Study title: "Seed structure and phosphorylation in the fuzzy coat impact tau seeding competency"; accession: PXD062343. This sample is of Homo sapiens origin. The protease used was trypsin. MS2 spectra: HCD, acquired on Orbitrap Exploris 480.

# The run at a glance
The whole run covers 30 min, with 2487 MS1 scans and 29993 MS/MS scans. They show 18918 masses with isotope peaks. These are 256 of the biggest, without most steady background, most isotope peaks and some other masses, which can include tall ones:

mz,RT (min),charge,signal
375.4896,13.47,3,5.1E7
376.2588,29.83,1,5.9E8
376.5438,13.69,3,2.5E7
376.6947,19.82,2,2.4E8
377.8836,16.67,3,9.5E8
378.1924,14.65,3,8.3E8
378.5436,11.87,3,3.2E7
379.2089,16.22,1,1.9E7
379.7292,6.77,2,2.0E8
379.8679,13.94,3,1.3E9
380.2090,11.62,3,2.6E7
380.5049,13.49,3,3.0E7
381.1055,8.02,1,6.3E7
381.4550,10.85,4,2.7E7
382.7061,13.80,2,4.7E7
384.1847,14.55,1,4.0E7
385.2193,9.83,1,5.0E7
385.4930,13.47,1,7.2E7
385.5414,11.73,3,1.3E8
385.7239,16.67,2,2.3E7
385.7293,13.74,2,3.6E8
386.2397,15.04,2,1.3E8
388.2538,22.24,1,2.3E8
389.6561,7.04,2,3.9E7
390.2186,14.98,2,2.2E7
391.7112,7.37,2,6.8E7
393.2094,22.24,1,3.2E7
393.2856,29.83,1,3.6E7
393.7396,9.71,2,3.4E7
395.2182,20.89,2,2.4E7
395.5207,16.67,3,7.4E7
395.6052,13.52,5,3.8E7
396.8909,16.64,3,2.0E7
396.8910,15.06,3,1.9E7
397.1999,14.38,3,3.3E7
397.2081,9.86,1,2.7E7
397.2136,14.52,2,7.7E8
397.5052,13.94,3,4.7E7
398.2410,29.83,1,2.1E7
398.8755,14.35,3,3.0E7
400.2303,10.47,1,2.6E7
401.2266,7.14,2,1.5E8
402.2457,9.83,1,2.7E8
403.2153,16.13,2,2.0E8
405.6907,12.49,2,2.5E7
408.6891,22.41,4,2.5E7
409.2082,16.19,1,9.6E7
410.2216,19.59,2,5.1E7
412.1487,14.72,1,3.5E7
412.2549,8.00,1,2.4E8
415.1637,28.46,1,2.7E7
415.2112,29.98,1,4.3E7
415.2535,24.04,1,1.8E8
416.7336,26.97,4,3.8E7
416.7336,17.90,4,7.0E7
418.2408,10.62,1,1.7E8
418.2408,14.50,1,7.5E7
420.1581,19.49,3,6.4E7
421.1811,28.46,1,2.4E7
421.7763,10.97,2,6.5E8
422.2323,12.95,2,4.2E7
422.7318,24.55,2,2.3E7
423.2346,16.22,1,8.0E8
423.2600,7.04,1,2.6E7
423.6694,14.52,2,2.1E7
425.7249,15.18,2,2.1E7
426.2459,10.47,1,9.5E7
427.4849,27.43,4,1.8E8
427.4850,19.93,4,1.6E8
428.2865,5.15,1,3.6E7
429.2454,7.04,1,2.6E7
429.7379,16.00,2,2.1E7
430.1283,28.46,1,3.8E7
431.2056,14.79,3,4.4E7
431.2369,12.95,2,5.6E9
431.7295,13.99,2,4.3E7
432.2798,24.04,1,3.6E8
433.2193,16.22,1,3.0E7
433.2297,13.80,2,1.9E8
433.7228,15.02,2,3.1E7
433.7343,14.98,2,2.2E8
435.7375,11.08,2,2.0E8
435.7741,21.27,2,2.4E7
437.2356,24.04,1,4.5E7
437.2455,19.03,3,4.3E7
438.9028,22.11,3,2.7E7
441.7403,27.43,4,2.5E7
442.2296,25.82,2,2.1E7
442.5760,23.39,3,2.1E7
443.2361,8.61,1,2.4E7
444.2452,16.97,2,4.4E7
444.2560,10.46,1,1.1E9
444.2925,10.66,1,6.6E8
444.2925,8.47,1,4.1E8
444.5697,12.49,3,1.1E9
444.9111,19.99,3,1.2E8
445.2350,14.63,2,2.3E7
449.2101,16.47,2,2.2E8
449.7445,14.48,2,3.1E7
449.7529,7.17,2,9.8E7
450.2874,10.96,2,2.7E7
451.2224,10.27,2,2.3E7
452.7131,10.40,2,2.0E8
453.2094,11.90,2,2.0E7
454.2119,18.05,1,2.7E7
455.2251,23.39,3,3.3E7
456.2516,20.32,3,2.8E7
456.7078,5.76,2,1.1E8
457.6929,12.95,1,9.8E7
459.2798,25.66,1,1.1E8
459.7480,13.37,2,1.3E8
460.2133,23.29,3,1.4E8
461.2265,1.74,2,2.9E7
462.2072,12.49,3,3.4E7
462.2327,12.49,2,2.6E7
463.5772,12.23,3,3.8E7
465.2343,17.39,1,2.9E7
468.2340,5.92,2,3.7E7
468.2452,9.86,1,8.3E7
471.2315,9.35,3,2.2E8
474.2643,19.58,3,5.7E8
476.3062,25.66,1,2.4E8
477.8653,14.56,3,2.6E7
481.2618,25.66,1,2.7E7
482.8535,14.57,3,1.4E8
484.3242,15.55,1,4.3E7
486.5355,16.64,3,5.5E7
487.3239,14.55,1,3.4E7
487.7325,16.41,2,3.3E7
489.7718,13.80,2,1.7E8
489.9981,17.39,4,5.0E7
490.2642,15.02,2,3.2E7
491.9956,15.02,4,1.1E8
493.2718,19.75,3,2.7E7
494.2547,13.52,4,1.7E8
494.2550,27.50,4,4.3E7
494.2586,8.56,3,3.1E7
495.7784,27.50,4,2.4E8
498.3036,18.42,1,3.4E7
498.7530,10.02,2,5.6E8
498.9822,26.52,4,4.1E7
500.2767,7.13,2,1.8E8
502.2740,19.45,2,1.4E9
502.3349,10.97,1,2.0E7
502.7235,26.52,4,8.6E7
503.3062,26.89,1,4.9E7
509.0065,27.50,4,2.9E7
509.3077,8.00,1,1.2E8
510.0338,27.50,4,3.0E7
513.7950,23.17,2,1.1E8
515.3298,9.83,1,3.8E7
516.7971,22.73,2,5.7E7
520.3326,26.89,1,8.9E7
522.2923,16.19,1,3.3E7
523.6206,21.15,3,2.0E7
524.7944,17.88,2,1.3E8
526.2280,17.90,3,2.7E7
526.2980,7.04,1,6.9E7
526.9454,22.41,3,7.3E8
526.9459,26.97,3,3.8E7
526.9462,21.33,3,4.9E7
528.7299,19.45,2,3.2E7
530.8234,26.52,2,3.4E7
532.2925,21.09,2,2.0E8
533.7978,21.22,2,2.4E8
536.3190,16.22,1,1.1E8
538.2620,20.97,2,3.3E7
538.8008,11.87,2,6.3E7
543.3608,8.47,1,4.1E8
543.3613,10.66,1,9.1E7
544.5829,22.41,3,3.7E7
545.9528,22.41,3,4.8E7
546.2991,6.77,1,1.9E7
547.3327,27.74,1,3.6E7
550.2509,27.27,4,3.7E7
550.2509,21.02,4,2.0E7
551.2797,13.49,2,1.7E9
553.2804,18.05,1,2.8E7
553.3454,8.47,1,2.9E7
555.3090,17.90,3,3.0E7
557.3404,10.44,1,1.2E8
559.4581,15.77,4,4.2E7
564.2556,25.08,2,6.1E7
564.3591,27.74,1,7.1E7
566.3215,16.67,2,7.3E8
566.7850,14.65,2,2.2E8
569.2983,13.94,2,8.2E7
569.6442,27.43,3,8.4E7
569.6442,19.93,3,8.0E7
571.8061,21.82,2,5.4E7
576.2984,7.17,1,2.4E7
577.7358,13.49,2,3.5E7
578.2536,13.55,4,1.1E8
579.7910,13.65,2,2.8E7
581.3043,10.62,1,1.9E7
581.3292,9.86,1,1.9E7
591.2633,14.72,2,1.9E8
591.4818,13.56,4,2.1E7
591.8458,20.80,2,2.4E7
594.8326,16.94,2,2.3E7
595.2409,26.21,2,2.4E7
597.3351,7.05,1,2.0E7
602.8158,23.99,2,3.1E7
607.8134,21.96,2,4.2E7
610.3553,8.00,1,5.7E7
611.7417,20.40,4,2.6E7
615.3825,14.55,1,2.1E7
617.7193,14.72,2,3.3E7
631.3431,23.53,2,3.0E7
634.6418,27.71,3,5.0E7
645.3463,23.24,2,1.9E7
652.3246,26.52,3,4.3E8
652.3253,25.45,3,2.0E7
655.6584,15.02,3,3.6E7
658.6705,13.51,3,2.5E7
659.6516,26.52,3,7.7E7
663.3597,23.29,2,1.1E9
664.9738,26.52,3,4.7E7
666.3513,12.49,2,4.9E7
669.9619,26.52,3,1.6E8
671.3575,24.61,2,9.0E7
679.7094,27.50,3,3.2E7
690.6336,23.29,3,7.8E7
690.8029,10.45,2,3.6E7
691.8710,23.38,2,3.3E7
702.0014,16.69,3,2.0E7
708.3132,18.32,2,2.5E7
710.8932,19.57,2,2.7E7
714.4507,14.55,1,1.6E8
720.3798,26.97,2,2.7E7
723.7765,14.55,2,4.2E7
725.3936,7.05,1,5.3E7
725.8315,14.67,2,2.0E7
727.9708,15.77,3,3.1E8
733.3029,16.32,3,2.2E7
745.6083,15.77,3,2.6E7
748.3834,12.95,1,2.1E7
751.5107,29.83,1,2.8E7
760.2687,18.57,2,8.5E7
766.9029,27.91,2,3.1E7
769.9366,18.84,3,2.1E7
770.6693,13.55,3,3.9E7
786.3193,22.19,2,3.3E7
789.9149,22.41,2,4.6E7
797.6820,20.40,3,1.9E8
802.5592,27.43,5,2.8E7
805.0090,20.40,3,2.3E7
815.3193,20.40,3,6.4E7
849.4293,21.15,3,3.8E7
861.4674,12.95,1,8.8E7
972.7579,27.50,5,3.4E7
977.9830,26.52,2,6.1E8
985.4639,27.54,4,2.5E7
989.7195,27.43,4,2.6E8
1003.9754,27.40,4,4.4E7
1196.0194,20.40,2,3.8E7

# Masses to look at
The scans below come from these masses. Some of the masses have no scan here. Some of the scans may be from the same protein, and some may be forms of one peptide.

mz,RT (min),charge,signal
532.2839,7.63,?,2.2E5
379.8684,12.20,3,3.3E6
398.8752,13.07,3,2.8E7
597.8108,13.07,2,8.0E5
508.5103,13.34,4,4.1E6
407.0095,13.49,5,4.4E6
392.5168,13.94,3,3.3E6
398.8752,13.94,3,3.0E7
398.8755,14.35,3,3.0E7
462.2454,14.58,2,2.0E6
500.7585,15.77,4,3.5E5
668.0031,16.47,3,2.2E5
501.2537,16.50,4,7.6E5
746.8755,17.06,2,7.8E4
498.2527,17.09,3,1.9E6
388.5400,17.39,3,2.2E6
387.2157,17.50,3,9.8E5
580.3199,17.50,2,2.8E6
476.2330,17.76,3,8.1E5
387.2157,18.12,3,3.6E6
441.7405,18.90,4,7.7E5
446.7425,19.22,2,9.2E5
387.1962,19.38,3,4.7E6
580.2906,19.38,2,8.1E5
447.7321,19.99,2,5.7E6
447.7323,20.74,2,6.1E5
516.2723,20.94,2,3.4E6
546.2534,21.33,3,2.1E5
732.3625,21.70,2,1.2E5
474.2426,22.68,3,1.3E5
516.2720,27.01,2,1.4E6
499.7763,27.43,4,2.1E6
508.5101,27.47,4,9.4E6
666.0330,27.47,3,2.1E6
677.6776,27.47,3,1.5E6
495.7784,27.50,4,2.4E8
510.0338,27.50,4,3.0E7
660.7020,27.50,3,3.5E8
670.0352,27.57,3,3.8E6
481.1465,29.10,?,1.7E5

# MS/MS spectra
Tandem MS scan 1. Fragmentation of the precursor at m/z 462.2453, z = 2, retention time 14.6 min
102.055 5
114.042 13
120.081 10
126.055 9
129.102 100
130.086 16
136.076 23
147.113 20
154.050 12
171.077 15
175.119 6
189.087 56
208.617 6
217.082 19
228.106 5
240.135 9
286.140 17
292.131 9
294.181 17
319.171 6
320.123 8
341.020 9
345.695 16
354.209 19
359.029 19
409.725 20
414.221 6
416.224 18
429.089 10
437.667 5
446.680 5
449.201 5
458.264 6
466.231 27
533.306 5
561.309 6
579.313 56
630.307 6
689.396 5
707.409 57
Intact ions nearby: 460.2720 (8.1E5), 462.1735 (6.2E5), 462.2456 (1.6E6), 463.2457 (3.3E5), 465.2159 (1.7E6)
Peptide call: SEKLD[+57.0215]FK
Assignment confidence: probable
Protein: Microtubule-associated protein tau (MAPT, P10636)
Peak labels: 102.06 immonium E; 120.08 immonium F; 129.10 y1-18; 130.09 y1-17; 147.11 y1; 189.09 a2; 217.08 b2; 286.14 internal-LD[+57.0215]; 292.13 internal-D[+57.0215]F-28; 294.18 y2; 320.12 internal-D[+57.0215]F; 345.70 y5-17^2; 354.21 y5^2; 409.73 y6-18^2; 449.20 y3-17; 458.26 b4; 466.23 y3; 579.31 y4; 630.31 b5; 689.40 y5-18; 707.41 y5

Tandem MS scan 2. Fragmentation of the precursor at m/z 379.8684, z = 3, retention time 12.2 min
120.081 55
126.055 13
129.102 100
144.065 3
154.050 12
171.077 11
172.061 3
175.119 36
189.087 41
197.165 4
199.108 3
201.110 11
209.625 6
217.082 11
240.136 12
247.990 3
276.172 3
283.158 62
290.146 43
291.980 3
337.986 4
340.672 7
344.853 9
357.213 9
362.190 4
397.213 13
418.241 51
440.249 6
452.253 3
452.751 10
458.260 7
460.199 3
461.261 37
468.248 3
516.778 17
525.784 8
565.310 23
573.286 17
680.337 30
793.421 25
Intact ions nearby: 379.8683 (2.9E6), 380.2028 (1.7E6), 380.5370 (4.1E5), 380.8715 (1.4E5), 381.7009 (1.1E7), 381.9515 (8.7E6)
Against scan 1, this peptide measures about 214.11 Da heavier. Recurring here: scan 1's b2 and b4. Shifted by that mass, divided by the ion's charge: that scan's y3 to 680.34 (y5 here), y4 to 793.42 (y6 here), y5^2 to 461.26 (y7^2 here).
Peptide call: SEKLDFKDR
Assignment confidence: secure
Protein: Microtubule-associated protein tau (MAPT, P10636)
Peak labels: 120.08 immonium F; 175.12 y1; 189.09 a2; 201.11 y3-17^2; 209.63 y3^2; 217.08 b2; 276.17 internal-FK; 283.16 y4^2; 290.15 y2; 340.67 y5^2; 357.21 internal-KLD; 397.21 y6^2; 418.24 y3; 440.25 b4-18; 452.25 y7-18^2; 452.75 y7-17^2; 458.26 b4; 461.26 y7^2; 516.78 y8-18^2; 525.78 y8^2; 565.31 y4; 573.29 b5; 680.34 y5; 793.42 y6

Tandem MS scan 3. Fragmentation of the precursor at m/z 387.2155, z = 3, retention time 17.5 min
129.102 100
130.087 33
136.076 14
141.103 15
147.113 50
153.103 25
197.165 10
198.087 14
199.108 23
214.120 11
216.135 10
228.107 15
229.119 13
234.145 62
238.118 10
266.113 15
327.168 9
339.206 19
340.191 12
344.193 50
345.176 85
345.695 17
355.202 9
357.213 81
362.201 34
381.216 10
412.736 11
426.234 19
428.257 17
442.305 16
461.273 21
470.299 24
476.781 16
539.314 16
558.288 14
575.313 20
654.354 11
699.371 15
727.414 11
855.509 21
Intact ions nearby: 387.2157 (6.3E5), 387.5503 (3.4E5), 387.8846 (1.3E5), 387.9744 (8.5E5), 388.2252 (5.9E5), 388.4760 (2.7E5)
Peptide call: KLDLS[+27.9949]NVQSK
Assignment confidence: probable
Protein: Microtubule-associated protein tau (MAPT, P10636)
Peak labels: 129.10 y1-18; 130.09 y1-17; 147.11 y1; 214.12 internal-NV; 216.14 y2-18; 229.12 internal-LD; 234.15 y2; 339.21 b3-18; 340.19 b3-17; 344.19 y3-18; 345.18 y3-17; 357.21 b3; 362.20 y3; 381.22 prec-18^3; 442.31 a4; 461.27 y4; 470.30 b4; 558.29 y5-17; 575.31 y5; 699.37 b6

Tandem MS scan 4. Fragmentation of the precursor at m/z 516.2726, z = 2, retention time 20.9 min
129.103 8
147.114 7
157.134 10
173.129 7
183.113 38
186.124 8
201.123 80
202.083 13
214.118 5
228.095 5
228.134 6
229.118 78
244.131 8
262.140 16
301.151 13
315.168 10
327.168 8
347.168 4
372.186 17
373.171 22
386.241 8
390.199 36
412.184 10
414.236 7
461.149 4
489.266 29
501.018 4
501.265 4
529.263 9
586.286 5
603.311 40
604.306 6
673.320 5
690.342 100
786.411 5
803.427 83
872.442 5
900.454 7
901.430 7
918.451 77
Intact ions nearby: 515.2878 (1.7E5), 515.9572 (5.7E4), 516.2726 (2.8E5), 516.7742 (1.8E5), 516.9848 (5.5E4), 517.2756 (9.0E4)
Peptide call: LDLSNVQS[+27.9949]K
Assignment confidence: probable
Protein: Microtubule-associated protein tau (MAPT, P10636)
Peak labels: 129.10 y1-18; 147.11 y1; 186.12 internal-NV-28; 201.12 a2; 202.08 internal-SN; 214.12 internal-NV; 228.13 internal-VQ; 229.12 b2; 244.13 y2-18; 262.14 y2; 301.15 internal-SNV; 315.17 internal-LSN; 372.19 y3-18; 373.17 y3-17; 390.20 y3; 414.24 internal-LSNV; 489.27 y4; 586.29 y5-17; 603.31 y5; 673.32 y6-17; 690.34 y6; 803.43 y7; 901.43 y8-17; 918.45 y8

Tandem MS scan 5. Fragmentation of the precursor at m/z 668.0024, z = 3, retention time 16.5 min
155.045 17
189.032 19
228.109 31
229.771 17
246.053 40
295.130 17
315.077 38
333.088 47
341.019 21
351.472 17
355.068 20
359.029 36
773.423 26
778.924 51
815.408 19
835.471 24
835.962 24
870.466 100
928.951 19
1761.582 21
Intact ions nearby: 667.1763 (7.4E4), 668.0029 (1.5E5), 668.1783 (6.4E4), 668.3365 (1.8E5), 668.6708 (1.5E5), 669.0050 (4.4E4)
Peptide call: [+27.9949]-C[+57.0215]GSLGNIHHKPGGGQVEVK
Assignment confidence: uncertain
Protein: Microtubule-associated protein tau (MAPT, P10636), if the peptide is right
Peak labels: 189.03 b1; 246.05 b2; 315.08 b3-18; 333.09 b3; 773.42 y8; 778.92 y15^2; 835.47 y16^2; 870.47 y9

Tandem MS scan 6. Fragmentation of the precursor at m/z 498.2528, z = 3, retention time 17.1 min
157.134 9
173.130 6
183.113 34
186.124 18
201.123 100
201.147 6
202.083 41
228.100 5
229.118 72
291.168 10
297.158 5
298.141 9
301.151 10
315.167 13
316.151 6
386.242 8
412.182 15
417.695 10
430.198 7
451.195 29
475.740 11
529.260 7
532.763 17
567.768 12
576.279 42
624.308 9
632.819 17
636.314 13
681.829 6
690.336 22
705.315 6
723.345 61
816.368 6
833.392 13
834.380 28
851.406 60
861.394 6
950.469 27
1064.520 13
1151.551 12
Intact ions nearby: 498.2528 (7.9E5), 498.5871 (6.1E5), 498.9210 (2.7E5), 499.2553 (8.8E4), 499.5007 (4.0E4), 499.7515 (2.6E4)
Relative to scan 4, this peptide measures about 461.21 Da heavier. Recurring here: that scan's b2. Moved by the same mass: scan 4's y2 to 723.35 (y6 here), y3 to 851.41 (y7 here), y4 to 950.47 (y8 here), y5 to 1064.52 (y9 here), y6 to 1151.55 (y10 here).
Peptide call: LDLSNVQSK[+57.0215]C[+57.0215]GSK
Assignment confidence: probable
Protein: Microtubule-associated protein tau (MAPT, P10636)
Peak labels: 201.12 a2; 202.08 internal-SN; 229.12 b2; 291.17 y3; 297.16 internal-LSN-18; 298.14 internal-DLS-18; 301.15 internal-SNV; 315.17 internal-LSN; 316.15 internal-DLS; 417.70 y7-17^2; 451.20 y4; 475.74 y8^2; 532.76 y9^2; 567.77 y10-17^2; 576.28 y10^2; 624.31 y11-17^2; 632.82 y11^2; 636.31 y5; 681.83 y12-17^2; 690.34 y12^2; 723.35 y6; 833.39 y7-18; 834.38 y7-17; 851.41 y7; 950.47 y8; 1064.52 y9; 1151.55 y10

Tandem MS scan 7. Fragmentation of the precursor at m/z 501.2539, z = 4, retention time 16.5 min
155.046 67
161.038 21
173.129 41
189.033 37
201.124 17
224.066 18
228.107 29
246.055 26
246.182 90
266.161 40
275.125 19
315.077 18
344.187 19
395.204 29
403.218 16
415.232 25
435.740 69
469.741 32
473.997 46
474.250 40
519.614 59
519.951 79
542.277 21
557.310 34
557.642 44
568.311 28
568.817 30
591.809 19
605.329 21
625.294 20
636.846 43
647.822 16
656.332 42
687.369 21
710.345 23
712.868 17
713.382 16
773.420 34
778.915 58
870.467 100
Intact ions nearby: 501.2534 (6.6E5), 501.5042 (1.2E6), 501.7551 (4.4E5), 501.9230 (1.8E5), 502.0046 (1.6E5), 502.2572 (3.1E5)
Peptide call: [+27.9949]-C[+57.0215]GSLGNIHHKPGGGQVEVK
Assignment confidence: uncertain
Close rivals: C[+57.0215]GS[+27.9949]LGNIHHKPGGGQVEVK (outside chance)
Protein: Microtubule-associated protein tau (MAPT, P10636), if the peptide is right
Peak labels, taking the likeliest candidate: 161.04 a1; 173.13 internal-SL-28; 189.03 b1; 201.12 internal-SL; 246.06 b2; 246.18 y2; 266.16 internal-HK; 275.13 internal-HH; 315.08 b3-18; 403.22 internal-HHK; 435.74 y9^2; 519.61 y15^3; 519.95 y15^3 13C; 557.31 y16^3; 557.64 y16^3 13C; 568.31 y11^2; 568.82 y11^2 13C; 605.33 y18^3; 636.85 y12^2; 773.42 y8; 778.92 y15^2; 870.47 y9

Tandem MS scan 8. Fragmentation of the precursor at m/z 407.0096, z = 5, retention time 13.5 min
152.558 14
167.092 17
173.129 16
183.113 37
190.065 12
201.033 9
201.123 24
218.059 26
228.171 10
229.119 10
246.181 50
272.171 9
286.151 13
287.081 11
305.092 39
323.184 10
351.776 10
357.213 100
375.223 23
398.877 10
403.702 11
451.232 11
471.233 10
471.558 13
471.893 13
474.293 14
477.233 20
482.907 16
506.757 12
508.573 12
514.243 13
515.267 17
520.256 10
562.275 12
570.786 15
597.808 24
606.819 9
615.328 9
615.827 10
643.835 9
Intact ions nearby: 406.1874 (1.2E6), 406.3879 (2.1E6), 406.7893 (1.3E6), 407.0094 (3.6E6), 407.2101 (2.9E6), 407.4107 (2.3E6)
Peptide call: C[+57.0215]GSLGNIH[+57.0215]HKPGGGQVEVK
Assignment confidence: outside chance
Close rivals: C[+57.0215]GSLGNIHH[+57.0215]KPGGGQVEVK (outside chance); C[+57.0215]GSLGNIHHK[+57.0215]PGGGQVEVK (outside chance)
Protein: Microtubule-associated protein tau (MAPT, P10636), if the peptide is right
Peak labels, taking the likeliest candidate: 173.13 internal-SL-28; 183.11 internal-SL-18; 190.07 a2; 201.12 internal-SL; 218.06 b2; 228.17 y2-18; 229.12 internal-VE; 246.18 y2; 287.08 b3-18; 305.09 b3; 357.21 y3-18; 375.22 y3; 474.29 y4; 477.23 b14^3

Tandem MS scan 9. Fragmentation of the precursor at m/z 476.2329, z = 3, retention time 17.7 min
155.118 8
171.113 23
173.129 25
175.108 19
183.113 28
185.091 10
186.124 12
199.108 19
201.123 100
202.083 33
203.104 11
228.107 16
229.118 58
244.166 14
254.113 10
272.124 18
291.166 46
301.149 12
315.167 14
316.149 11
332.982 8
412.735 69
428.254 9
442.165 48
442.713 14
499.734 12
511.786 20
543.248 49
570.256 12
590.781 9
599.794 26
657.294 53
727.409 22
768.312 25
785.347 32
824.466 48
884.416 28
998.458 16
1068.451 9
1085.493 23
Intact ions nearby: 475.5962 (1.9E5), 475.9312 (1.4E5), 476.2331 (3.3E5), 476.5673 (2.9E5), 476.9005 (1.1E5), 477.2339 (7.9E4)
Relative to scan 6, this peptide measures about 66.06 Da lighter. The peaks in common include scan 6's b2 and y3. Shifted by that mass, divided by the ion's charge: scan 6's y5 to 570.26, y6 to 657.29, y7 to 785.35, y8 to 884.42, y8^2 to 442.71.
Peptide call: LDLSNVQSKC[+47.9847]GSK
Assignment confidence: probable
Protein: Microtubule-associated protein tau (MAPT, P10636)
Peak labels: 201.12 a2; 202.08 internal-SN; 229.12 b2; 291.17 y3; 301.15 internal-SNV; 315.17 internal-LSN; 316.15 internal-DLS; 442.17 y4; 442.71 y8^2; 499.73 y9^2; 543.25 y10^2; 570.26 y5; 590.78 y11-18^2; 599.79 y11^2; 657.29 y6; 768.31 y7-17; 785.35 y7; 884.42 y8; 998.46 y9; 1068.45 y10-17; 1085.49 y10

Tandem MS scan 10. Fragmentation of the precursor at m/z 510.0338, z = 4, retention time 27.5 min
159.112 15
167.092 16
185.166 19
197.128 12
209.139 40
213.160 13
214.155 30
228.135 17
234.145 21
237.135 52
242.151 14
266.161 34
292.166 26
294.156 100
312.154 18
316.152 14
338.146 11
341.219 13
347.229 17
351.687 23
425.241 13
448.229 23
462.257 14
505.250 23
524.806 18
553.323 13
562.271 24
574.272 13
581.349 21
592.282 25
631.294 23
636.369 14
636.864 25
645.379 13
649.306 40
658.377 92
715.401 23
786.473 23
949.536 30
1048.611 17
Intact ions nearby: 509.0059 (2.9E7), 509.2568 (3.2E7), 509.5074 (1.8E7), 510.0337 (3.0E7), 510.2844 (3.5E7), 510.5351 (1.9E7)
Peptide call: [+57.0215]-HVPGGGSVQIVYKPVDLSK
Assignment confidence: uncertain
Close rivals: H[+57.0215]VPGGGSVQIVYKPVDLSK (outside chance)
Protein: Microtubule-associated protein tau (MAPT, P10636), if the peptide is right
Peak labels, taking the likeliest candidate: 167.09 a1; 185.17 internal-IV-28; 197.13 internal-VP; 213.16 internal-IV; 214.16 internal-QI-28; 228.14 internal-VQ; 234.15 y2; 242.15 internal-QI; 266.16 a2; 292.17 internal-YK; 294.16 b2; 312.15 internal-PVD; 316.15 b7-18^2; 341.22 internal-VQI; 347.23 y3; 425.24 internal-PVDL; 448.23 b4; 462.26 y4; 505.25 b5; 524.81 y9^2; 562.27 b6; 581.35 y10^2; 631.29 b7-18; 636.37 y11-18^2; 636.86 y11-17^2; 645.38 y11^2; 649.31 b7; 658.38 y6; 786.47 y7; 949.54 y8; 1048.61 y9

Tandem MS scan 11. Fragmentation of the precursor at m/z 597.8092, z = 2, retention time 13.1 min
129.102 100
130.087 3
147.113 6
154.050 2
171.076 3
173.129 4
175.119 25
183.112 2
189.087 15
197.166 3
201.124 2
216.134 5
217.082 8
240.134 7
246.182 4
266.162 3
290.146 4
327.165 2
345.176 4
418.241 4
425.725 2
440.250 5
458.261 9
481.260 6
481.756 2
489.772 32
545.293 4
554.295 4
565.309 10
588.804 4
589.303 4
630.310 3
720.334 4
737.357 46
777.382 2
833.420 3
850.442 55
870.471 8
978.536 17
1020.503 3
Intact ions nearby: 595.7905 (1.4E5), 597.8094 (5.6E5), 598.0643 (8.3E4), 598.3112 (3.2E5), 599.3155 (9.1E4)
Relative to scan 2, the neutral mass is about 57.02 Da heavier. Shared peaks include scan 2's b2, b4, y1, y2, y3 and y4. Moved by the same mass, divided by the ion's charge: scan 2's b5 to 630.31, y5 to 737.36, y6 to 850.44, y6^2 to 425.73, y7^2 to 489.77.
Peptide call: SEKLD[+57.0215]FKDR
Assignment confidence: probable
Protein: Microtubule-associated protein tau (MAPT, P10636)
Peak labels: 175.12 y1; 189.09 a2; 217.08 b2; 290.15 y2; 327.17 b3-18; 345.18 b3; 418.24 y3; 425.73 y6^2; 440.25 b4-18; 458.26 b4; 481.26 y7-17^2; 489.77 y7^2; 545.29 y8-18^2; 554.30 y8^2; 565.31 y4; 588.80 prec-18^2; 589.30 prec-18^2 13C; 630.31 b5; 720.33 y5-17; 737.36 y5; 777.38 b6; 833.42 y6-17; 850.44 y6; 978.54 y7; 1020.50 b8

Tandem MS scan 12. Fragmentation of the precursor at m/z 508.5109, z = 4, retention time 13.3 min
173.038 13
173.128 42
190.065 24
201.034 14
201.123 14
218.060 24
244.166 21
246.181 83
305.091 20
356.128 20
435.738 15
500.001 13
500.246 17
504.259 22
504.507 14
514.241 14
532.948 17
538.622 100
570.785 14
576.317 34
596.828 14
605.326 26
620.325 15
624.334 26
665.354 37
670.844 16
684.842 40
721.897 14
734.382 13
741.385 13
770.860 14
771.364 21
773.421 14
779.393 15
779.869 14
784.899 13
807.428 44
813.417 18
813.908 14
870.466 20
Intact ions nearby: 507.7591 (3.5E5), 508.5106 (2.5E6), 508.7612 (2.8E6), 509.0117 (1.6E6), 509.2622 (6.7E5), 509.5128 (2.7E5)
Peptide call: C[+57.0215]GSLGNIHH[+57.0215]KPGGGQVEVK
Assignment confidence: outside chance
Close rivals: C[+57.0215]GSLGNIHHK[+57.0215]PGGGQVEVK (outside chance); C[+57.0215]GSLGNIH[+57.0215]HKPGGGQVEVK (outside chance)
Protein: Microtubule-associated protein tau (MAPT, P10636), if the peptide is right
Peak labels, taking the likeliest candidate: 173.13 internal-SL-28; 190.07 a2; 201.12 internal-SL; 218.06 b2; 246.18 y2; 305.09 b3; 435.74 y9^2; 504.26 prec-17^4; 504.51 prec-17^4 13C; 538.62 y15^3; 576.32 y16^3; 596.83 y11^2; 605.33 y17^3; 624.33 y18^3; 665.35 y12^2; 721.90 y13^2; 770.86 b15-17^2; 771.36 b15-17^2 13C; 773.42 y8; 807.43 y15^2; 870.47 y9

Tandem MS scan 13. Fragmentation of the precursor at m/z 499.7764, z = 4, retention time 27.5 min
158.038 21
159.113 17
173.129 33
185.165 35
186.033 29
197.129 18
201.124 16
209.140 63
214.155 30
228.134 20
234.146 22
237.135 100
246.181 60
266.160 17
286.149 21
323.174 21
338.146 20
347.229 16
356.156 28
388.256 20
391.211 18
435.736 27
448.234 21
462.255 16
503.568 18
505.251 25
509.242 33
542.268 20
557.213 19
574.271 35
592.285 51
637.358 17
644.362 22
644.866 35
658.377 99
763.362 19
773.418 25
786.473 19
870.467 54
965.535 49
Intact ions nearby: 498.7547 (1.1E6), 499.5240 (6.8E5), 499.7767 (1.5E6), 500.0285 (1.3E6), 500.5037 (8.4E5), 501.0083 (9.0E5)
Peptide call: unidentified

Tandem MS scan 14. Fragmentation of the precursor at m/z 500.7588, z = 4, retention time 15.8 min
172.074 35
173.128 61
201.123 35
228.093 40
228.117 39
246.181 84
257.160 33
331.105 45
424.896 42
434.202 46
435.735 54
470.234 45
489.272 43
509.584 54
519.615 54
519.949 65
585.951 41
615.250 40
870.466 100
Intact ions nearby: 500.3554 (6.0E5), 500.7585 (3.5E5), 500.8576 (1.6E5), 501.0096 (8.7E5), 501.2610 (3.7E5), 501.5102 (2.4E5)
Peptide call: [+26.0157]-C[+57.0215]GSLGNIHHKPGGGQVEVK
Assignment confidence: outside chance
Protein: Microtubule-associated protein tau (MAPT, P10636), if the peptide is right
Peak labels: 173.13 internal-SL-28; 201.12 internal-SL; 246.18 y2; 331.11 b3; 424.90 y12^3; 435.74 y9^2; 509.58 b15^3; 519.62 y15^3; 519.95 y15^3 13C; 615.25 b6; 870.47 y9

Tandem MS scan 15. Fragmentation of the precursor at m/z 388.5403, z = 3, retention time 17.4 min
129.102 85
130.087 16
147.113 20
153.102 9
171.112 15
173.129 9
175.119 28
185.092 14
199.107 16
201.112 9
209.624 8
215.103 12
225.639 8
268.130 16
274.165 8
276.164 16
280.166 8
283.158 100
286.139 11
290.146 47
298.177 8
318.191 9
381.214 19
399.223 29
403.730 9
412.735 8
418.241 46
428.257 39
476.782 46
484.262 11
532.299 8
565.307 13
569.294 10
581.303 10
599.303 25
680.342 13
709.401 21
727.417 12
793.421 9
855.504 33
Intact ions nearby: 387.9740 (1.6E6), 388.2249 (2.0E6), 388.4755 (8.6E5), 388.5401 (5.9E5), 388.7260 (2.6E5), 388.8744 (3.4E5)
Against scan 2, the neutral mass is about 26.02 Da heavier. Shared peaks include scan 2's y1, y2, y3, y3^2, y4, y4^2, y5 and y6. Moved by the same mass: scan 2's b5 to 599.30.
Peptide call: [+26.0157]-SEKLDFKDR
Assignment confidence: probable
Protein: Microtubule-associated protein tau (MAPT, P10636)
Peak labels: 175.12 y1; 201.11 y3-17^2; 209.62 y3^2; 215.10 a2; 283.16 y4^2; 290.15 y2; 418.24 y3; 565.31 y4; 599.30 b5; 680.34 y5; 793.42 y6

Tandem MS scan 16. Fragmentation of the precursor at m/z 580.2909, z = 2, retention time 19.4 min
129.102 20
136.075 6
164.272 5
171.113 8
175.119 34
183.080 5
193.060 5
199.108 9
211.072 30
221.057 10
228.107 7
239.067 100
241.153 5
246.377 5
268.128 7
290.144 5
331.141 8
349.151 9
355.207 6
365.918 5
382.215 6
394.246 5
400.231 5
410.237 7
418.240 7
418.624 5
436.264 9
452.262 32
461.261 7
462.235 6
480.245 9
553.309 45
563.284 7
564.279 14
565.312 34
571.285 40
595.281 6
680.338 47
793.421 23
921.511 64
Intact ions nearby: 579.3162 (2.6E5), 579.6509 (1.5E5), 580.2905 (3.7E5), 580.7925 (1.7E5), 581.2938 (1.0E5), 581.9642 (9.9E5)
Relative to scan 2, the neutral mass is about 21.98 Da heavier. Shared peaks include scan 2's y1, y2, y3, y4, y5, y6 and y7^2. Moved by the same mass: that scan's b2 to 239.07, b4 to 480.25, b5 to 595.28.
Peptide call: SEKLDFKDR with a sodium ion in place of a proton (+21.982 Da) (unlocalised)
Assignment confidence: probable
Protein: Microtubule-associated protein tau (MAPT, P10636)
Peak labels: 175.12 y1; 211.07 a2; 221.06 b2-18; 239.07 b2; 290.14 y2; 349.15 b3-18; 400.23 y3-18; 418.24 y3; 452.26 y7-18^2; 461.26 y7^2; 462.24 b4-18; 480.25 b4; 565.31 y4; 571.29 prec-18^2; 595.28 b5; 680.34 y5; 793.42 y6; 921.51 y7

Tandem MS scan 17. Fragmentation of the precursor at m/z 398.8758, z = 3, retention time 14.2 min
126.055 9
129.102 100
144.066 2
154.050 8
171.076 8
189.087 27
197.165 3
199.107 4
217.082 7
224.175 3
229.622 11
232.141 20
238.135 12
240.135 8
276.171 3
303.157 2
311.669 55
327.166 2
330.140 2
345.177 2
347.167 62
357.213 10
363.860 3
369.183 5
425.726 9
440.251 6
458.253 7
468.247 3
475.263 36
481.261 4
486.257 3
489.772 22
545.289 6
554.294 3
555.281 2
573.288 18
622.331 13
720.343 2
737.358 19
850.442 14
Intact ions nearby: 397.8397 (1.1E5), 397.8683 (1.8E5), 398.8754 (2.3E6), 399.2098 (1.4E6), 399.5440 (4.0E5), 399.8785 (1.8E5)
Peptide call: SEKLDFKD[+57.0215]R
Assignment confidence: outside chance
Protein: Microtubule-associated protein tau (MAPT, P10636), if the peptide is right
Peak labels: 189.09 a2; 217.08 b2; 229.62 y3-17^2; 238.14 y3^2; 276.17 internal-FK; 303.16 y4-17^2; 311.67 y4^2; 327.17 b3-18; 330.14 y2-17; 345.18 b3; 347.17 y2; 357.21 internal-KLD; 369.18 y5^2; 425.73 y6^2; 440.25 b4-18; 475.26 y3; 481.26 y7-17^2; 486.26 internal-EKLD; 489.77 y7^2; 545.29 y8-18^2; 554.29 y8^2; 555.28 b5-18; 573.29 b5; 622.33 y4; 737.36 y5; 850.44 y6

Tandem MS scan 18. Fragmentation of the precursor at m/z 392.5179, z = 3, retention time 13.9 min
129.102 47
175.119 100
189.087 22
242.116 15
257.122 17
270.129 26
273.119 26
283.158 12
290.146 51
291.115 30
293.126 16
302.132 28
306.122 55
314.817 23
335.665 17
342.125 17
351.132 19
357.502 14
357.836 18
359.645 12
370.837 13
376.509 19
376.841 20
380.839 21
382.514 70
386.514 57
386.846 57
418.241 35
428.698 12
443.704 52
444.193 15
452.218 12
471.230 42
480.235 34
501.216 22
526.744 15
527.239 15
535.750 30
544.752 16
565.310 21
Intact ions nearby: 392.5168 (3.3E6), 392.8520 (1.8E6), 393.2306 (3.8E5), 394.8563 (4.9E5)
Against scan 11, this peptide measures about 19.07 Da lighter. Recurring here: scan 11's y1, y2, y3 and y4. Shifted by that mass, divided by the ion's charge: that scan's y7^2 to 480.24, y8^2 to 544.75.
Peptide call: SEKLDFKDR and a calcium ion in place of two protons (+37.947 Da), position not fixed by the fragments
Assignment confidence: probable
Protein: Microtubule-associated protein tau (MAPT, P10636)
Peak labels: 175.12 y1; 189.09 a2; 273.12 y2-17; 283.16 y4^2; 290.15 y2; 306.12 b5^2; 351.13 y5-17^2; 359.65 y5^2; 386.51 prec-18^3; 386.85 prec-17^3; 418.24 y3; 443.70 b7^2; 471.23 y7-18^2; 480.24 y7^2; 501.22 b8^2; 535.75 y8-18^2; 544.75 y8^2; 565.31 y4

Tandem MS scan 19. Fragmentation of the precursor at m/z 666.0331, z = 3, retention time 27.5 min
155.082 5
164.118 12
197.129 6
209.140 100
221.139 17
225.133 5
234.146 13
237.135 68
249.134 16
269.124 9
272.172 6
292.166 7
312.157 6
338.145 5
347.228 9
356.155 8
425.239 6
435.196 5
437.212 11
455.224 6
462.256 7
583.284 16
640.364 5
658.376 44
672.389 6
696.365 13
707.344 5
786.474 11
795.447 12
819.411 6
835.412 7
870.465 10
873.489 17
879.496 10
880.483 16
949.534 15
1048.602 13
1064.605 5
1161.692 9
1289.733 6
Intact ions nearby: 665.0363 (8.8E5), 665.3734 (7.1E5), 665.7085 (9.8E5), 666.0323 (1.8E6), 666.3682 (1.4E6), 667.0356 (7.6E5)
Peptide call: HVP[+15.9949]GGGSVQIVYKPVDLSK
Assignment confidence: favoured
Protein: Microtubule-associated protein tau (MAPT, P10636), if the peptide is right
Peak labels: 197.13 internal-PV; 209.14 a2; 234.15 y2; 237.14 b2; 292.17 internal-YK; 312.16 internal-PVD; 347.23 y3; 425.24 internal-PVDL; 462.26 y4; 640.36 y6-18; 658.38 y6; 707.34 b8; 786.47 y7; 795.45 y15^2; 835.41 b9; 880.48 y17^2; 949.53 y8; 1048.60 y9; 1161.69 y10; 1289.73 y11

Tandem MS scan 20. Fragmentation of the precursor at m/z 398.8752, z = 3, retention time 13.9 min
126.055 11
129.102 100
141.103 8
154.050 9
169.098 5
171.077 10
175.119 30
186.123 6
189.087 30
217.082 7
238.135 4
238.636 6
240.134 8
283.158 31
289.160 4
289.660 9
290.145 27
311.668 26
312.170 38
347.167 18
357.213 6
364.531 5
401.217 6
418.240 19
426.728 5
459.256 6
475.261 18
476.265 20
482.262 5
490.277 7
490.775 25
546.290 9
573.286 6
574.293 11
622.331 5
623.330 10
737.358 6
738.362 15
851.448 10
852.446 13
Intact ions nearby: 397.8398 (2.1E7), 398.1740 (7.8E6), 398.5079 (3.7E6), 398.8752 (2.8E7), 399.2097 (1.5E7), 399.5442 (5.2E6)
Peptide call: SEKLDFKD[+57.0215]R
Assignment confidence: uncertain
Close rivals: SEKLDFK[+57.0215]DR (outside chance)
Protein: Microtubule-associated protein tau (MAPT, P10636), if the peptide is right
Peak labels, taking the likeliest candidate: 175.12 y1; 189.09 a2; 217.08 b2; 238.14 y3^2; 311.67 y4^2; 347.17 y2; 357.21 internal-KLD; 475.26 y3; 573.29 b5; 622.33 y4; 737.36 y5

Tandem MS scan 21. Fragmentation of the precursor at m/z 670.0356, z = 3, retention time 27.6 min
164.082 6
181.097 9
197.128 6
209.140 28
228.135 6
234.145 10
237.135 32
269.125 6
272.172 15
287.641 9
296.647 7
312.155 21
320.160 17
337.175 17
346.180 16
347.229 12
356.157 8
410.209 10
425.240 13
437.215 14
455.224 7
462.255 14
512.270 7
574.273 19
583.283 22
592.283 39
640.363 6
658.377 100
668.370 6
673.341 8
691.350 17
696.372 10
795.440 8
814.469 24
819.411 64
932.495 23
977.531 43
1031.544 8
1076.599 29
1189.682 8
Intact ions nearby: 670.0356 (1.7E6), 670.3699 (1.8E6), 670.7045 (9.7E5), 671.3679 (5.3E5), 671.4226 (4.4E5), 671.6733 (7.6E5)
Peptide call: HVPGGGSVQIVYK[+27.9949]PVDLSK
Assignment confidence: probable
Protein: Microtubule-associated protein tau (MAPT, P10636)
Peak labels: 197.13 internal-VP; 209.14 a2; 228.14 internal-VQ; 234.15 y2; 237.14 b2; 269.13 internal-PGGG; 287.64 b7-18^2; 296.65 b7^2; 312.16 internal-PVD; 320.16 internal-YK[+27.9949]; 337.18 b8-18^2; 346.18 b8^2; 347.23 y3; 356.16 internal-PGGGS; 410.21 b9^2; 425.24 internal-PVDL; 455.22 internal-PGGGSV; 462.26 y4; 512.27 internal-PVDLS; 574.27 b7-18; 592.28 b7; 640.36 y6-18; 658.38 y6; 673.34 b8-18; 691.35 b8; 814.47 y7; 819.41 b9; 932.50 b10; 977.53 y8; 1076.60 y9; 1189.68 y10

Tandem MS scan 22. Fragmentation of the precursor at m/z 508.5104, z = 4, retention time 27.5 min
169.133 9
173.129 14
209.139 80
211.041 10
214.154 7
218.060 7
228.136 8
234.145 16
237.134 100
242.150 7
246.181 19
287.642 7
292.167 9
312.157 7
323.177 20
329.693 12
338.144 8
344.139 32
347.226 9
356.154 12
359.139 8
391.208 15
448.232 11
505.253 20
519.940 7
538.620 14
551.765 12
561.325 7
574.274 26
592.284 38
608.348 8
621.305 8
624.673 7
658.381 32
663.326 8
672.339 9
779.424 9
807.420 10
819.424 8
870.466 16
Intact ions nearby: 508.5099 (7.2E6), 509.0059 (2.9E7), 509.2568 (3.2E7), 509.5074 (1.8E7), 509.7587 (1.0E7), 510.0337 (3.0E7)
Peptide call: C[+57.0215]GSLGNIH[+57.0215]HKPGGGQVEVK
Assignment confidence: outside chance
Close rivals: C[+57.0215]GSLGNIHH[+57.0215]KPGGGQVEVK (outside chance); C[+57.0215]GSLGNIHHK[+57.0215]PGGGQVEVK (outside chance)
Protein: Microtubule-associated protein tau (MAPT, P10636), if the peptide is right
Peak labels, taking the likeliest candidate: 218.06 b2; 246.18 y2; 538.62 y15^3; 807.42 y15^2; 870.47 y9

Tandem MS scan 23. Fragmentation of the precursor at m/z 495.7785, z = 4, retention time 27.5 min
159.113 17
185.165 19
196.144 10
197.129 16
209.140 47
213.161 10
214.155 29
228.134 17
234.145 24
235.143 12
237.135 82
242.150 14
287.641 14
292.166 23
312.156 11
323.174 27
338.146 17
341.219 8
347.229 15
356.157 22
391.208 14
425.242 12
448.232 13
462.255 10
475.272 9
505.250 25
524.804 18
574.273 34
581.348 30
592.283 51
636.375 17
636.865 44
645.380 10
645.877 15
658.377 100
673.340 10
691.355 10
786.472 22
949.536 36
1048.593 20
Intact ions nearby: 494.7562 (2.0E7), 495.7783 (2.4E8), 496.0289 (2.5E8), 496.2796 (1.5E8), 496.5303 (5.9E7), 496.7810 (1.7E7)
Relative to scan 21, the neutral mass is about 28.00 Da lighter. The peaks in common include scan 21's b2, b7, b8, y2, y3, y4 and y6. Moved by the same mass: that scan's y7 to 786.47, y8 to 949.54, y9 to 1048.59.
Peptide call: HVPGGGSVQIVYKPVDLSK
Assignment confidence: secure
Protein: Microtubule-associated protein tau (MAPT, P10636)
Peak labels: 185.17 internal-IV-28; 197.13 internal-VP; 209.14 a2; 213.16 internal-IV; 214.16 internal-QI-28; 228.13 internal-VQ; 234.15 y2; 237.14 b2; 242.15 internal-QI; 287.64 b7-18^2; 292.17 internal-YK; 312.16 internal-PVD; 341.22 internal-VQI; 347.23 y3; 356.16 internal-PGGGS; 391.21 b4; 425.24 internal-PVDL; 448.23 b5; 462.26 y4; 475.27 y8^2; 505.25 b6; 524.80 y9^2; 574.27 b7-18; 581.35 y10^2; 592.28 b7; 636.38 y11-18^2; 636.87 y11-17^2; 645.38 y11^2; 645.88 y11^2 13C; 658.38 y6; 673.34 b8-18; 691.36 b8; 786.47 y7; 949.54 y8; 1048.59 y9

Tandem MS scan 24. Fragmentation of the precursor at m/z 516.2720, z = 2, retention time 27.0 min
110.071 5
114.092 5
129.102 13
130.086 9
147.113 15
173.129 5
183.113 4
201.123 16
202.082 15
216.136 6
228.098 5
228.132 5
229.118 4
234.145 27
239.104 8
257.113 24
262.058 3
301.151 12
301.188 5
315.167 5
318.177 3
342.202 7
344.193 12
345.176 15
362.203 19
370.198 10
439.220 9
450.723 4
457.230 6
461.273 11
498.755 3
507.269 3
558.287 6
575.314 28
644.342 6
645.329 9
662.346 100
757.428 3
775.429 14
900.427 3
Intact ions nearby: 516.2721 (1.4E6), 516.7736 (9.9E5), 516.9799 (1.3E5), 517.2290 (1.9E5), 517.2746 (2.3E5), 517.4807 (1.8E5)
Against scan 3, this peptide measures about 128.10 Da lighter. Recurring here: that scan's y1, y2, y3, y4 and y5.
Peptide call: [+27.9949]-LDLSNVQSK
Assignment confidence: probable
Protein: Microtubule-associated protein tau (MAPT, P10636)
Peak labels: 114.09 a1; 129.10 y1-18; 130.09 y1-17; 147.11 y1; 173.13 internal-LS-28; 183.11 internal-LS-18; 201.12 internal-LS; 202.08 internal-SN; 216.14 y2-18; 228.13 internal-VQ; 229.12 a2; 234.15 y2; 239.10 b2-18; 257.11 b2; 301.15 internal-SNV; 315.17 internal-LSN; 342.20 a3; 344.19 y3-18; 345.18 y3-17; 362.20 y3; 370.20 b3; 439.22 b4-18; 457.23 b4; 461.27 y4; 507.27 prec-18^2; 558.29 y5-17; 575.31 y5; 644.34 y6-18; 662.35 y6; 775.43 y7

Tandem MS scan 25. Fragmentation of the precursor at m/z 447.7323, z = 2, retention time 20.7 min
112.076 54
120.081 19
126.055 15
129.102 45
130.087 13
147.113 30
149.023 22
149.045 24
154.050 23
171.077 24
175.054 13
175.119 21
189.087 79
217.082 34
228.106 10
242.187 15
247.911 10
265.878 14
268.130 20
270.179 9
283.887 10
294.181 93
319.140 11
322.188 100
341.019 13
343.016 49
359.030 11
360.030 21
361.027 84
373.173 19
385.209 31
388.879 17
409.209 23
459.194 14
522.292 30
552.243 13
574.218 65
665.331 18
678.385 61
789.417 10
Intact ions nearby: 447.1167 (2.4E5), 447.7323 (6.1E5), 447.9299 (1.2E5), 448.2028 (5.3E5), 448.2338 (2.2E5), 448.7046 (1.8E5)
Compared with scan 1, this peptide measures about 29.03 Da lighter. The peaks in common include scan 1's b2, y1 and y2. Moved by the same mass: that scan's y5 to 678.39.
Peptide call: SEK[+27.9949]LDFK
Assignment confidence: probable
Protein: Microtubule-associated protein tau (MAPT, P10636)
Peak labels: 120.08 immonium F; 129.10 y1-18; 130.09 y1-17; 147.11 y1; 189.09 a2; 217.08 b2; 294.18 y2; 373.17 b3; 385.21 internal-K[+27.9949]LD; 409.21 y3; 522.29 y4; 678.39 y5; 789.42 y6-18

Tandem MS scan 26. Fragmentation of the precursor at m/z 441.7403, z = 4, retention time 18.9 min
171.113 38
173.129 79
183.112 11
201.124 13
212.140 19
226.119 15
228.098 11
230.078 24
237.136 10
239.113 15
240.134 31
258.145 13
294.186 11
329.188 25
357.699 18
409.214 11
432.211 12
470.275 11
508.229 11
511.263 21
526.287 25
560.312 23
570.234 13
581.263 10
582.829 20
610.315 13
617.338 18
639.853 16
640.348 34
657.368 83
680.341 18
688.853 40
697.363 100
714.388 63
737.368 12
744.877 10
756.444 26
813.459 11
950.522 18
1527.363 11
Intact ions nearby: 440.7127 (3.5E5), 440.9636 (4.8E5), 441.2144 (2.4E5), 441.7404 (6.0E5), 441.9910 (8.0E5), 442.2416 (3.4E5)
Peptide call: IGSLDNITHVPGGGNK[+57.0215]K
Assignment confidence: uncertain
Close rivals: IGSLDNITHVPGGGNKK[+57.0215] (outside chance)
Protein: Microtubule-associated protein tau (MAPT, P10636), if the peptide is right
Peak labels, taking the likeliest candidate: 171.11 b2; 173.13 internal-SL-28; 183.11 internal-SL-18; 201.12 internal-SL; 230.08 internal-DN; 237.14 internal-HV; 239.11 internal-TH; 240.13 b3-18; 258.15 b3; 357.70 y7^2; 526.29 y10^2; 560.31 y5; 582.83 y11^2; 617.34 y6; 639.85 y12^2; 688.85 y13-17^2; 697.36 y13^2; 714.39 y7; 813.46 y8; 950.52 y9

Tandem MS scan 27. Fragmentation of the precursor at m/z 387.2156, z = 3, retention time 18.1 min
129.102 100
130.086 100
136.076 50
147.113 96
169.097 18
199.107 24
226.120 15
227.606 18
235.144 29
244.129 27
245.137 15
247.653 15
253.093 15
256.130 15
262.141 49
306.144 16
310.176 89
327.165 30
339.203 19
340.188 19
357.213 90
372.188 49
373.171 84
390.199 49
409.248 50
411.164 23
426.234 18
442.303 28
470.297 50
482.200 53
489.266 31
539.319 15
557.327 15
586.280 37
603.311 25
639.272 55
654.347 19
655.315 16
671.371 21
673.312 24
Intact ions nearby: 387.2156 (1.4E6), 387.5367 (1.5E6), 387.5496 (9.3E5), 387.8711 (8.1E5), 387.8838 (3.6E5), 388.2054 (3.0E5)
The same precursor as scan 3. A modification may sit on another residue here, which would move the fragments between the two sites. The peaks in common include scan 3's b3, b4 and y1.
Peptide call: KLDLSNVQS[+27.9949]K
Assignment confidence: probable
Protein: Microtubule-associated protein tau (MAPT, P10636)
Peak labels: 129.10 y1-18; 130.09 y1-17; 147.11 y1; 244.13 y2-18; 245.14 y4^2; 262.14 y2; 339.20 b3-18; 340.19 b3-17; 357.21 b3; 372.19 y3-18; 373.17 y3-17; 390.20 y3; 442.30 a4; 470.30 b4; 489.27 y4; 539.32 b5-18; 557.33 b5; 586.28 y5-17; 603.31 y5; 654.35 b6-17; 671.37 b6; 673.31 y6-17

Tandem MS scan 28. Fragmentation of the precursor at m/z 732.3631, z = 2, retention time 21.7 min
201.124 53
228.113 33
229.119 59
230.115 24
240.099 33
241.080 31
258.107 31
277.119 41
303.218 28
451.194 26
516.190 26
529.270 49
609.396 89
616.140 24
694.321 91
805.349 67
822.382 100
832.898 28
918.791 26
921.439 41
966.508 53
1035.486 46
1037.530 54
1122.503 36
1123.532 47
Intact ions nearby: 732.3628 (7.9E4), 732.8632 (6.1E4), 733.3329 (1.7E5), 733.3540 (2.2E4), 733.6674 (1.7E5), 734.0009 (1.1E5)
Relative to scan 6, this peptide measures about 29.02 Da lighter. Shared peaks include scan 6's b2 and y4. Shifted by that mass: that scan's y6 to 694.32, y7 to 822.38, y8 to 921.44, y9 to 1035.49, y10 to 1122.50.
Peptide call: LDLSNVQSK[+27.9949]C[+57.0215]GSK
Assignment confidence: probable
Close rivals: LDLSNVQS[+27.9949]KC[+57.0215]GSK (outside chance)
Protein: Microtubule-associated protein tau (MAPT, P10636)
Peak labels, taking the likeliest candidate: 201.12 a2; 229.12 b2; 451.19 y4; 694.32 y6; 805.35 y7-17; 822.38 y7; 921.44 y8; 1035.49 y9; 1122.50 y10

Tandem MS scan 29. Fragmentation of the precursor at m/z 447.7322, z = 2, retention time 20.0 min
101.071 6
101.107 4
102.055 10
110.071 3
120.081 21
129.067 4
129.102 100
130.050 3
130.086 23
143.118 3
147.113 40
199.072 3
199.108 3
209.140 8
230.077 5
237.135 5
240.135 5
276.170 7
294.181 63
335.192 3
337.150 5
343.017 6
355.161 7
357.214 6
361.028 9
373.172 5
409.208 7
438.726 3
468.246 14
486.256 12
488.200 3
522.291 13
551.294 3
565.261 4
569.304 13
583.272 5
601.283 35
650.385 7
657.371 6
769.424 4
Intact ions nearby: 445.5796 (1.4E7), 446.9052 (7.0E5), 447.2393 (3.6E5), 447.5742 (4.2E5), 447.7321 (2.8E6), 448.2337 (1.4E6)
The same precursor as scan 25. A modification may sit on another residue here, which would move the fragments between the two sites. Shared peaks include that scan's b3, y1, y2, y3 and y4.
Peptide call: [+27.9949]-SEKLDFK
Assignment confidence: probable
Protein: Microtubule-associated protein tau (MAPT, P10636)
Peak labels: 101.11 immonium K; 102.06 immonium E; 120.08 immonium F; 129.10 y1-18; 130.09 y1-17; 147.11 y1; 276.17 y2-18; 294.18 y2; 355.16 b3-18; 357.21 internal-KLD; 373.17 b3; 409.21 y3; 438.73 prec-18^2; 468.25 b4-18; 486.26 b4; 522.29 y4; 583.27 b5-18; 601.28 b5; 650.39 y5

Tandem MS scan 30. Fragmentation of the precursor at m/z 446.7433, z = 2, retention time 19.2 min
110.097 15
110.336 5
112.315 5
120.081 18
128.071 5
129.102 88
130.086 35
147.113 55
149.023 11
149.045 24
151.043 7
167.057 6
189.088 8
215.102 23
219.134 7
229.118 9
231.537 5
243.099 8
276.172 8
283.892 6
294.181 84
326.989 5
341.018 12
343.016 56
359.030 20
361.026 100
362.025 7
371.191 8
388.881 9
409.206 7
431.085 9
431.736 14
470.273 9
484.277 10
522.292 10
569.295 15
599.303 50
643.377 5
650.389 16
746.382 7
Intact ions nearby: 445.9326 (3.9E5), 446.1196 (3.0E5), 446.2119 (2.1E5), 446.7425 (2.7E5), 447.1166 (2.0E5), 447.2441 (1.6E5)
Against scan 1, the neutral mass is about 31.00 Da lighter. The peaks in common include scan 1's y1 and y2. Moved by the same mass: that scan's b5 to 599.30.
Peptide call: [+26.0157]-SEKLDFK
Assignment confidence: probable
Protein: Microtubule-associated protein tau (MAPT, P10636)
Peak labels: 120.08 immonium F; 129.10 y1-18; 130.09 y1-17; 147.11 y1; 215.10 a2; 229.12 internal-LD; 243.10 b2; 276.17 y2-18; 294.18 y2; 371.19 b3; 409.21 y3; 484.28 b4; 522.29 y4; 599.30 b5; 650.39 y5

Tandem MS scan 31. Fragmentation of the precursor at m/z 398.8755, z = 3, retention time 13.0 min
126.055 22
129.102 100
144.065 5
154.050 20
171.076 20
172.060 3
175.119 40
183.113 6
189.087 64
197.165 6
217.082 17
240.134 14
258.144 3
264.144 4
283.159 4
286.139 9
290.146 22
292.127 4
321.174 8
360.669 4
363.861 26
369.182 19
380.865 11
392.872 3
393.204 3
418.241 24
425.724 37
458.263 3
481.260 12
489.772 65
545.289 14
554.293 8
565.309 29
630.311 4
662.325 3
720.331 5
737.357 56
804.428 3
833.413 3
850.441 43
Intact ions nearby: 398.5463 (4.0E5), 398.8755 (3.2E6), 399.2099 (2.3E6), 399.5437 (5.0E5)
Same neutral mass as scan 11, at another charge and at about the same time. Shared peaks include that scan's y2, y3, y4, y5, y6, y6^2, y7^2 and y8^2.
Peptide call: SEKLD[+57.0215]FKDR
Assignment confidence: probable
Protein: Microtubule-associated protein tau (MAPT, P10636)
Peak labels: 175.12 y1; 189.09 a2; 217.08 b2; 240.13 internal-EK-18; 258.14 internal-EK; 283.16 y4^2; 286.14 internal-LD[+57.0215]; 290.15 y2; 360.67 y5-17^2; 369.18 y5^2; 392.87 prec-18^3; 393.20 prec-17^3; 418.24 y3; 425.72 y6^2; 458.26 b4; 481.26 y7-17^2; 489.77 y7^2; 545.29 y8-18^2; 554.29 y8^2; 565.31 y4; 630.31 b5; 720.33 y5-17; 737.36 y5; 833.41 y6-17; 850.44 y6

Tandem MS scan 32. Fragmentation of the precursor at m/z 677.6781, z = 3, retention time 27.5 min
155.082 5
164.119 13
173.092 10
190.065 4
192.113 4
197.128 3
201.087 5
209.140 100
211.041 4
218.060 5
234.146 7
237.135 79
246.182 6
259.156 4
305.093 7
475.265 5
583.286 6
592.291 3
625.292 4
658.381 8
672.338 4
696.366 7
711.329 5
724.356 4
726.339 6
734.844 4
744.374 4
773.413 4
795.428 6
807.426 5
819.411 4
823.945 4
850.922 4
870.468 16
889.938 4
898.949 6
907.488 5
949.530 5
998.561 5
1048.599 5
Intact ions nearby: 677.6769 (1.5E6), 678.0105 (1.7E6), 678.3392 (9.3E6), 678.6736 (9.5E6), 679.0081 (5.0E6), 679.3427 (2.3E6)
Peptide call: no confident match

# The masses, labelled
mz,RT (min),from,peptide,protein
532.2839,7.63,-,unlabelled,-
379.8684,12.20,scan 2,SEKLDFKDR,MAPT
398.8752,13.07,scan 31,SEKLD[+57.0215]FKDR,MAPT
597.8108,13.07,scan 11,SEKLD[+57.0215]FKDR,MAPT
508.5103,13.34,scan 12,C[+57.0215]GSLGNIHH[+57.0215]KPGGGQVEVK (only a guess),"MAPT, if the peptide is right"
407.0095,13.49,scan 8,C[+57.0215]GSLGNIH[+57.0215]HKPGGGQVEVK (only a guess),"MAPT, if the peptide is right"
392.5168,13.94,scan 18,"SEKLDFKDR and a calcium ion in place of two protons (+37.947 Da), position not fixed by the fragments",MAPT
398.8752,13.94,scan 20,SEKLDFKD[+57.0215]R (only a guess),"MAPT, if the peptide is right"
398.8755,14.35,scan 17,SEKLDFKD[+57.0215]R (only a guess),"MAPT, if the peptide is right"
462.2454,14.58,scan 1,SEKLD[+57.0215]FK,MAPT
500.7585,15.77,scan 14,[+26.0157]-C[+57.0215]GSLGNIHHKPGGGQVEVK (only a guess),"MAPT, if the peptide is right"
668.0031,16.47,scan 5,[+27.9949]-C[+57.0215]GSLGNIHHKPGGGQVEVK (only a guess),"MAPT, if the peptide is right"
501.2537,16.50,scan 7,[+27.9949]-C[+57.0215]GSLGNIHHKPGGGQVEVK (only a guess),"MAPT, if the peptide is right"
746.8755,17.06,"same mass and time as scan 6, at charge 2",LDLSNVQSK[+57.0215]C[+57.0215]GSK,MAPT
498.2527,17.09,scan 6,LDLSNVQSK[+57.0215]C[+57.0215]GSK,MAPT
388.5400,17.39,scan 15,[+26.0157]-SEKLDFKDR,MAPT
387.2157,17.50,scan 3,KLDLS[+27.9949]NVQSK,MAPT
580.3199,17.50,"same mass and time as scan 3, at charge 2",KLDLS[+27.9949]NVQSK,MAPT
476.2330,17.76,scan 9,LDLSNVQSKC[+47.9847]GSK,MAPT
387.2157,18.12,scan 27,KLDLSNVQS[+27.9949]K,MAPT
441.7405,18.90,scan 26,IGSLDNITHVPGGGNK[+57.0215]K (uncertain),"MAPT, if the peptide is right"
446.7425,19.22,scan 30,[+26.0157]-SEKLDFK,MAPT
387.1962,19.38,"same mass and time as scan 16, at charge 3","SEKLDFKDR plus a sodium ion in place of a proton (+21.982 Da), site not determined",MAPT
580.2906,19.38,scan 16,"SEKLDFKDR, carrying a sodium ion in place of a proton (+21.982 Da) at an undetermined site",MAPT
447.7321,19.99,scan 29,[+27.9949]-SEKLDFK,MAPT
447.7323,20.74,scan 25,SEK[+27.9949]LDFK,MAPT
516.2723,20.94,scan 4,LDLSNVQS[+27.9949]K,MAPT
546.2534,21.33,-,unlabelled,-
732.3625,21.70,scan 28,LDLSNVQSK[+27.9949]C[+57.0215]GSK (site uncertain),MAPT
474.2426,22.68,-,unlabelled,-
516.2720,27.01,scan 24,[+27.9949]-LDLSNVQSK,MAPT
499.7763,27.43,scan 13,unlabelled,-
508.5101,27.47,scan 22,C[+57.0215]GSLGNIH[+57.0215]HKPGGGQVEVK (only a guess),"MAPT, if the peptide is right"
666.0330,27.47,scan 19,HVP[+15.9949]GGGSVQIVYKPVDLSK (uncertain),"MAPT, if the peptide is right"
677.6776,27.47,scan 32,unlabelled,-
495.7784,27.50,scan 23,HVPGGGSVQIVYKPVDLSK,MAPT
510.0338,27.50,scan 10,[+57.0215]-HVPGGGSVQIVYKPVDLSK (only a guess),"MAPT, if the peptide is right"
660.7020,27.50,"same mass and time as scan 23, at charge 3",HVPGGGSVQIVYKPVDLSK,MAPT
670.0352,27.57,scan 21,HVPGGGSVQIVYK[+27.9949]PVDLSK,MAPT
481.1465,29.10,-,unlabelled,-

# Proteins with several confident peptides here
- Scans 1, 2, 3, 4, 6, 9, 11, 15, 16, 18, 21, 23, 24, 25, 27, 28, 29, 30 and 31: 6 peptides of Microtubule-associated protein tau (MAPT, P10636). These scans cover residues 598-611, 616-634 and 658-666 of its 758 residues. Scans 5, 7, 8, 10, 12, 14, 17, 19, 20, 22 and 26 may belong here too.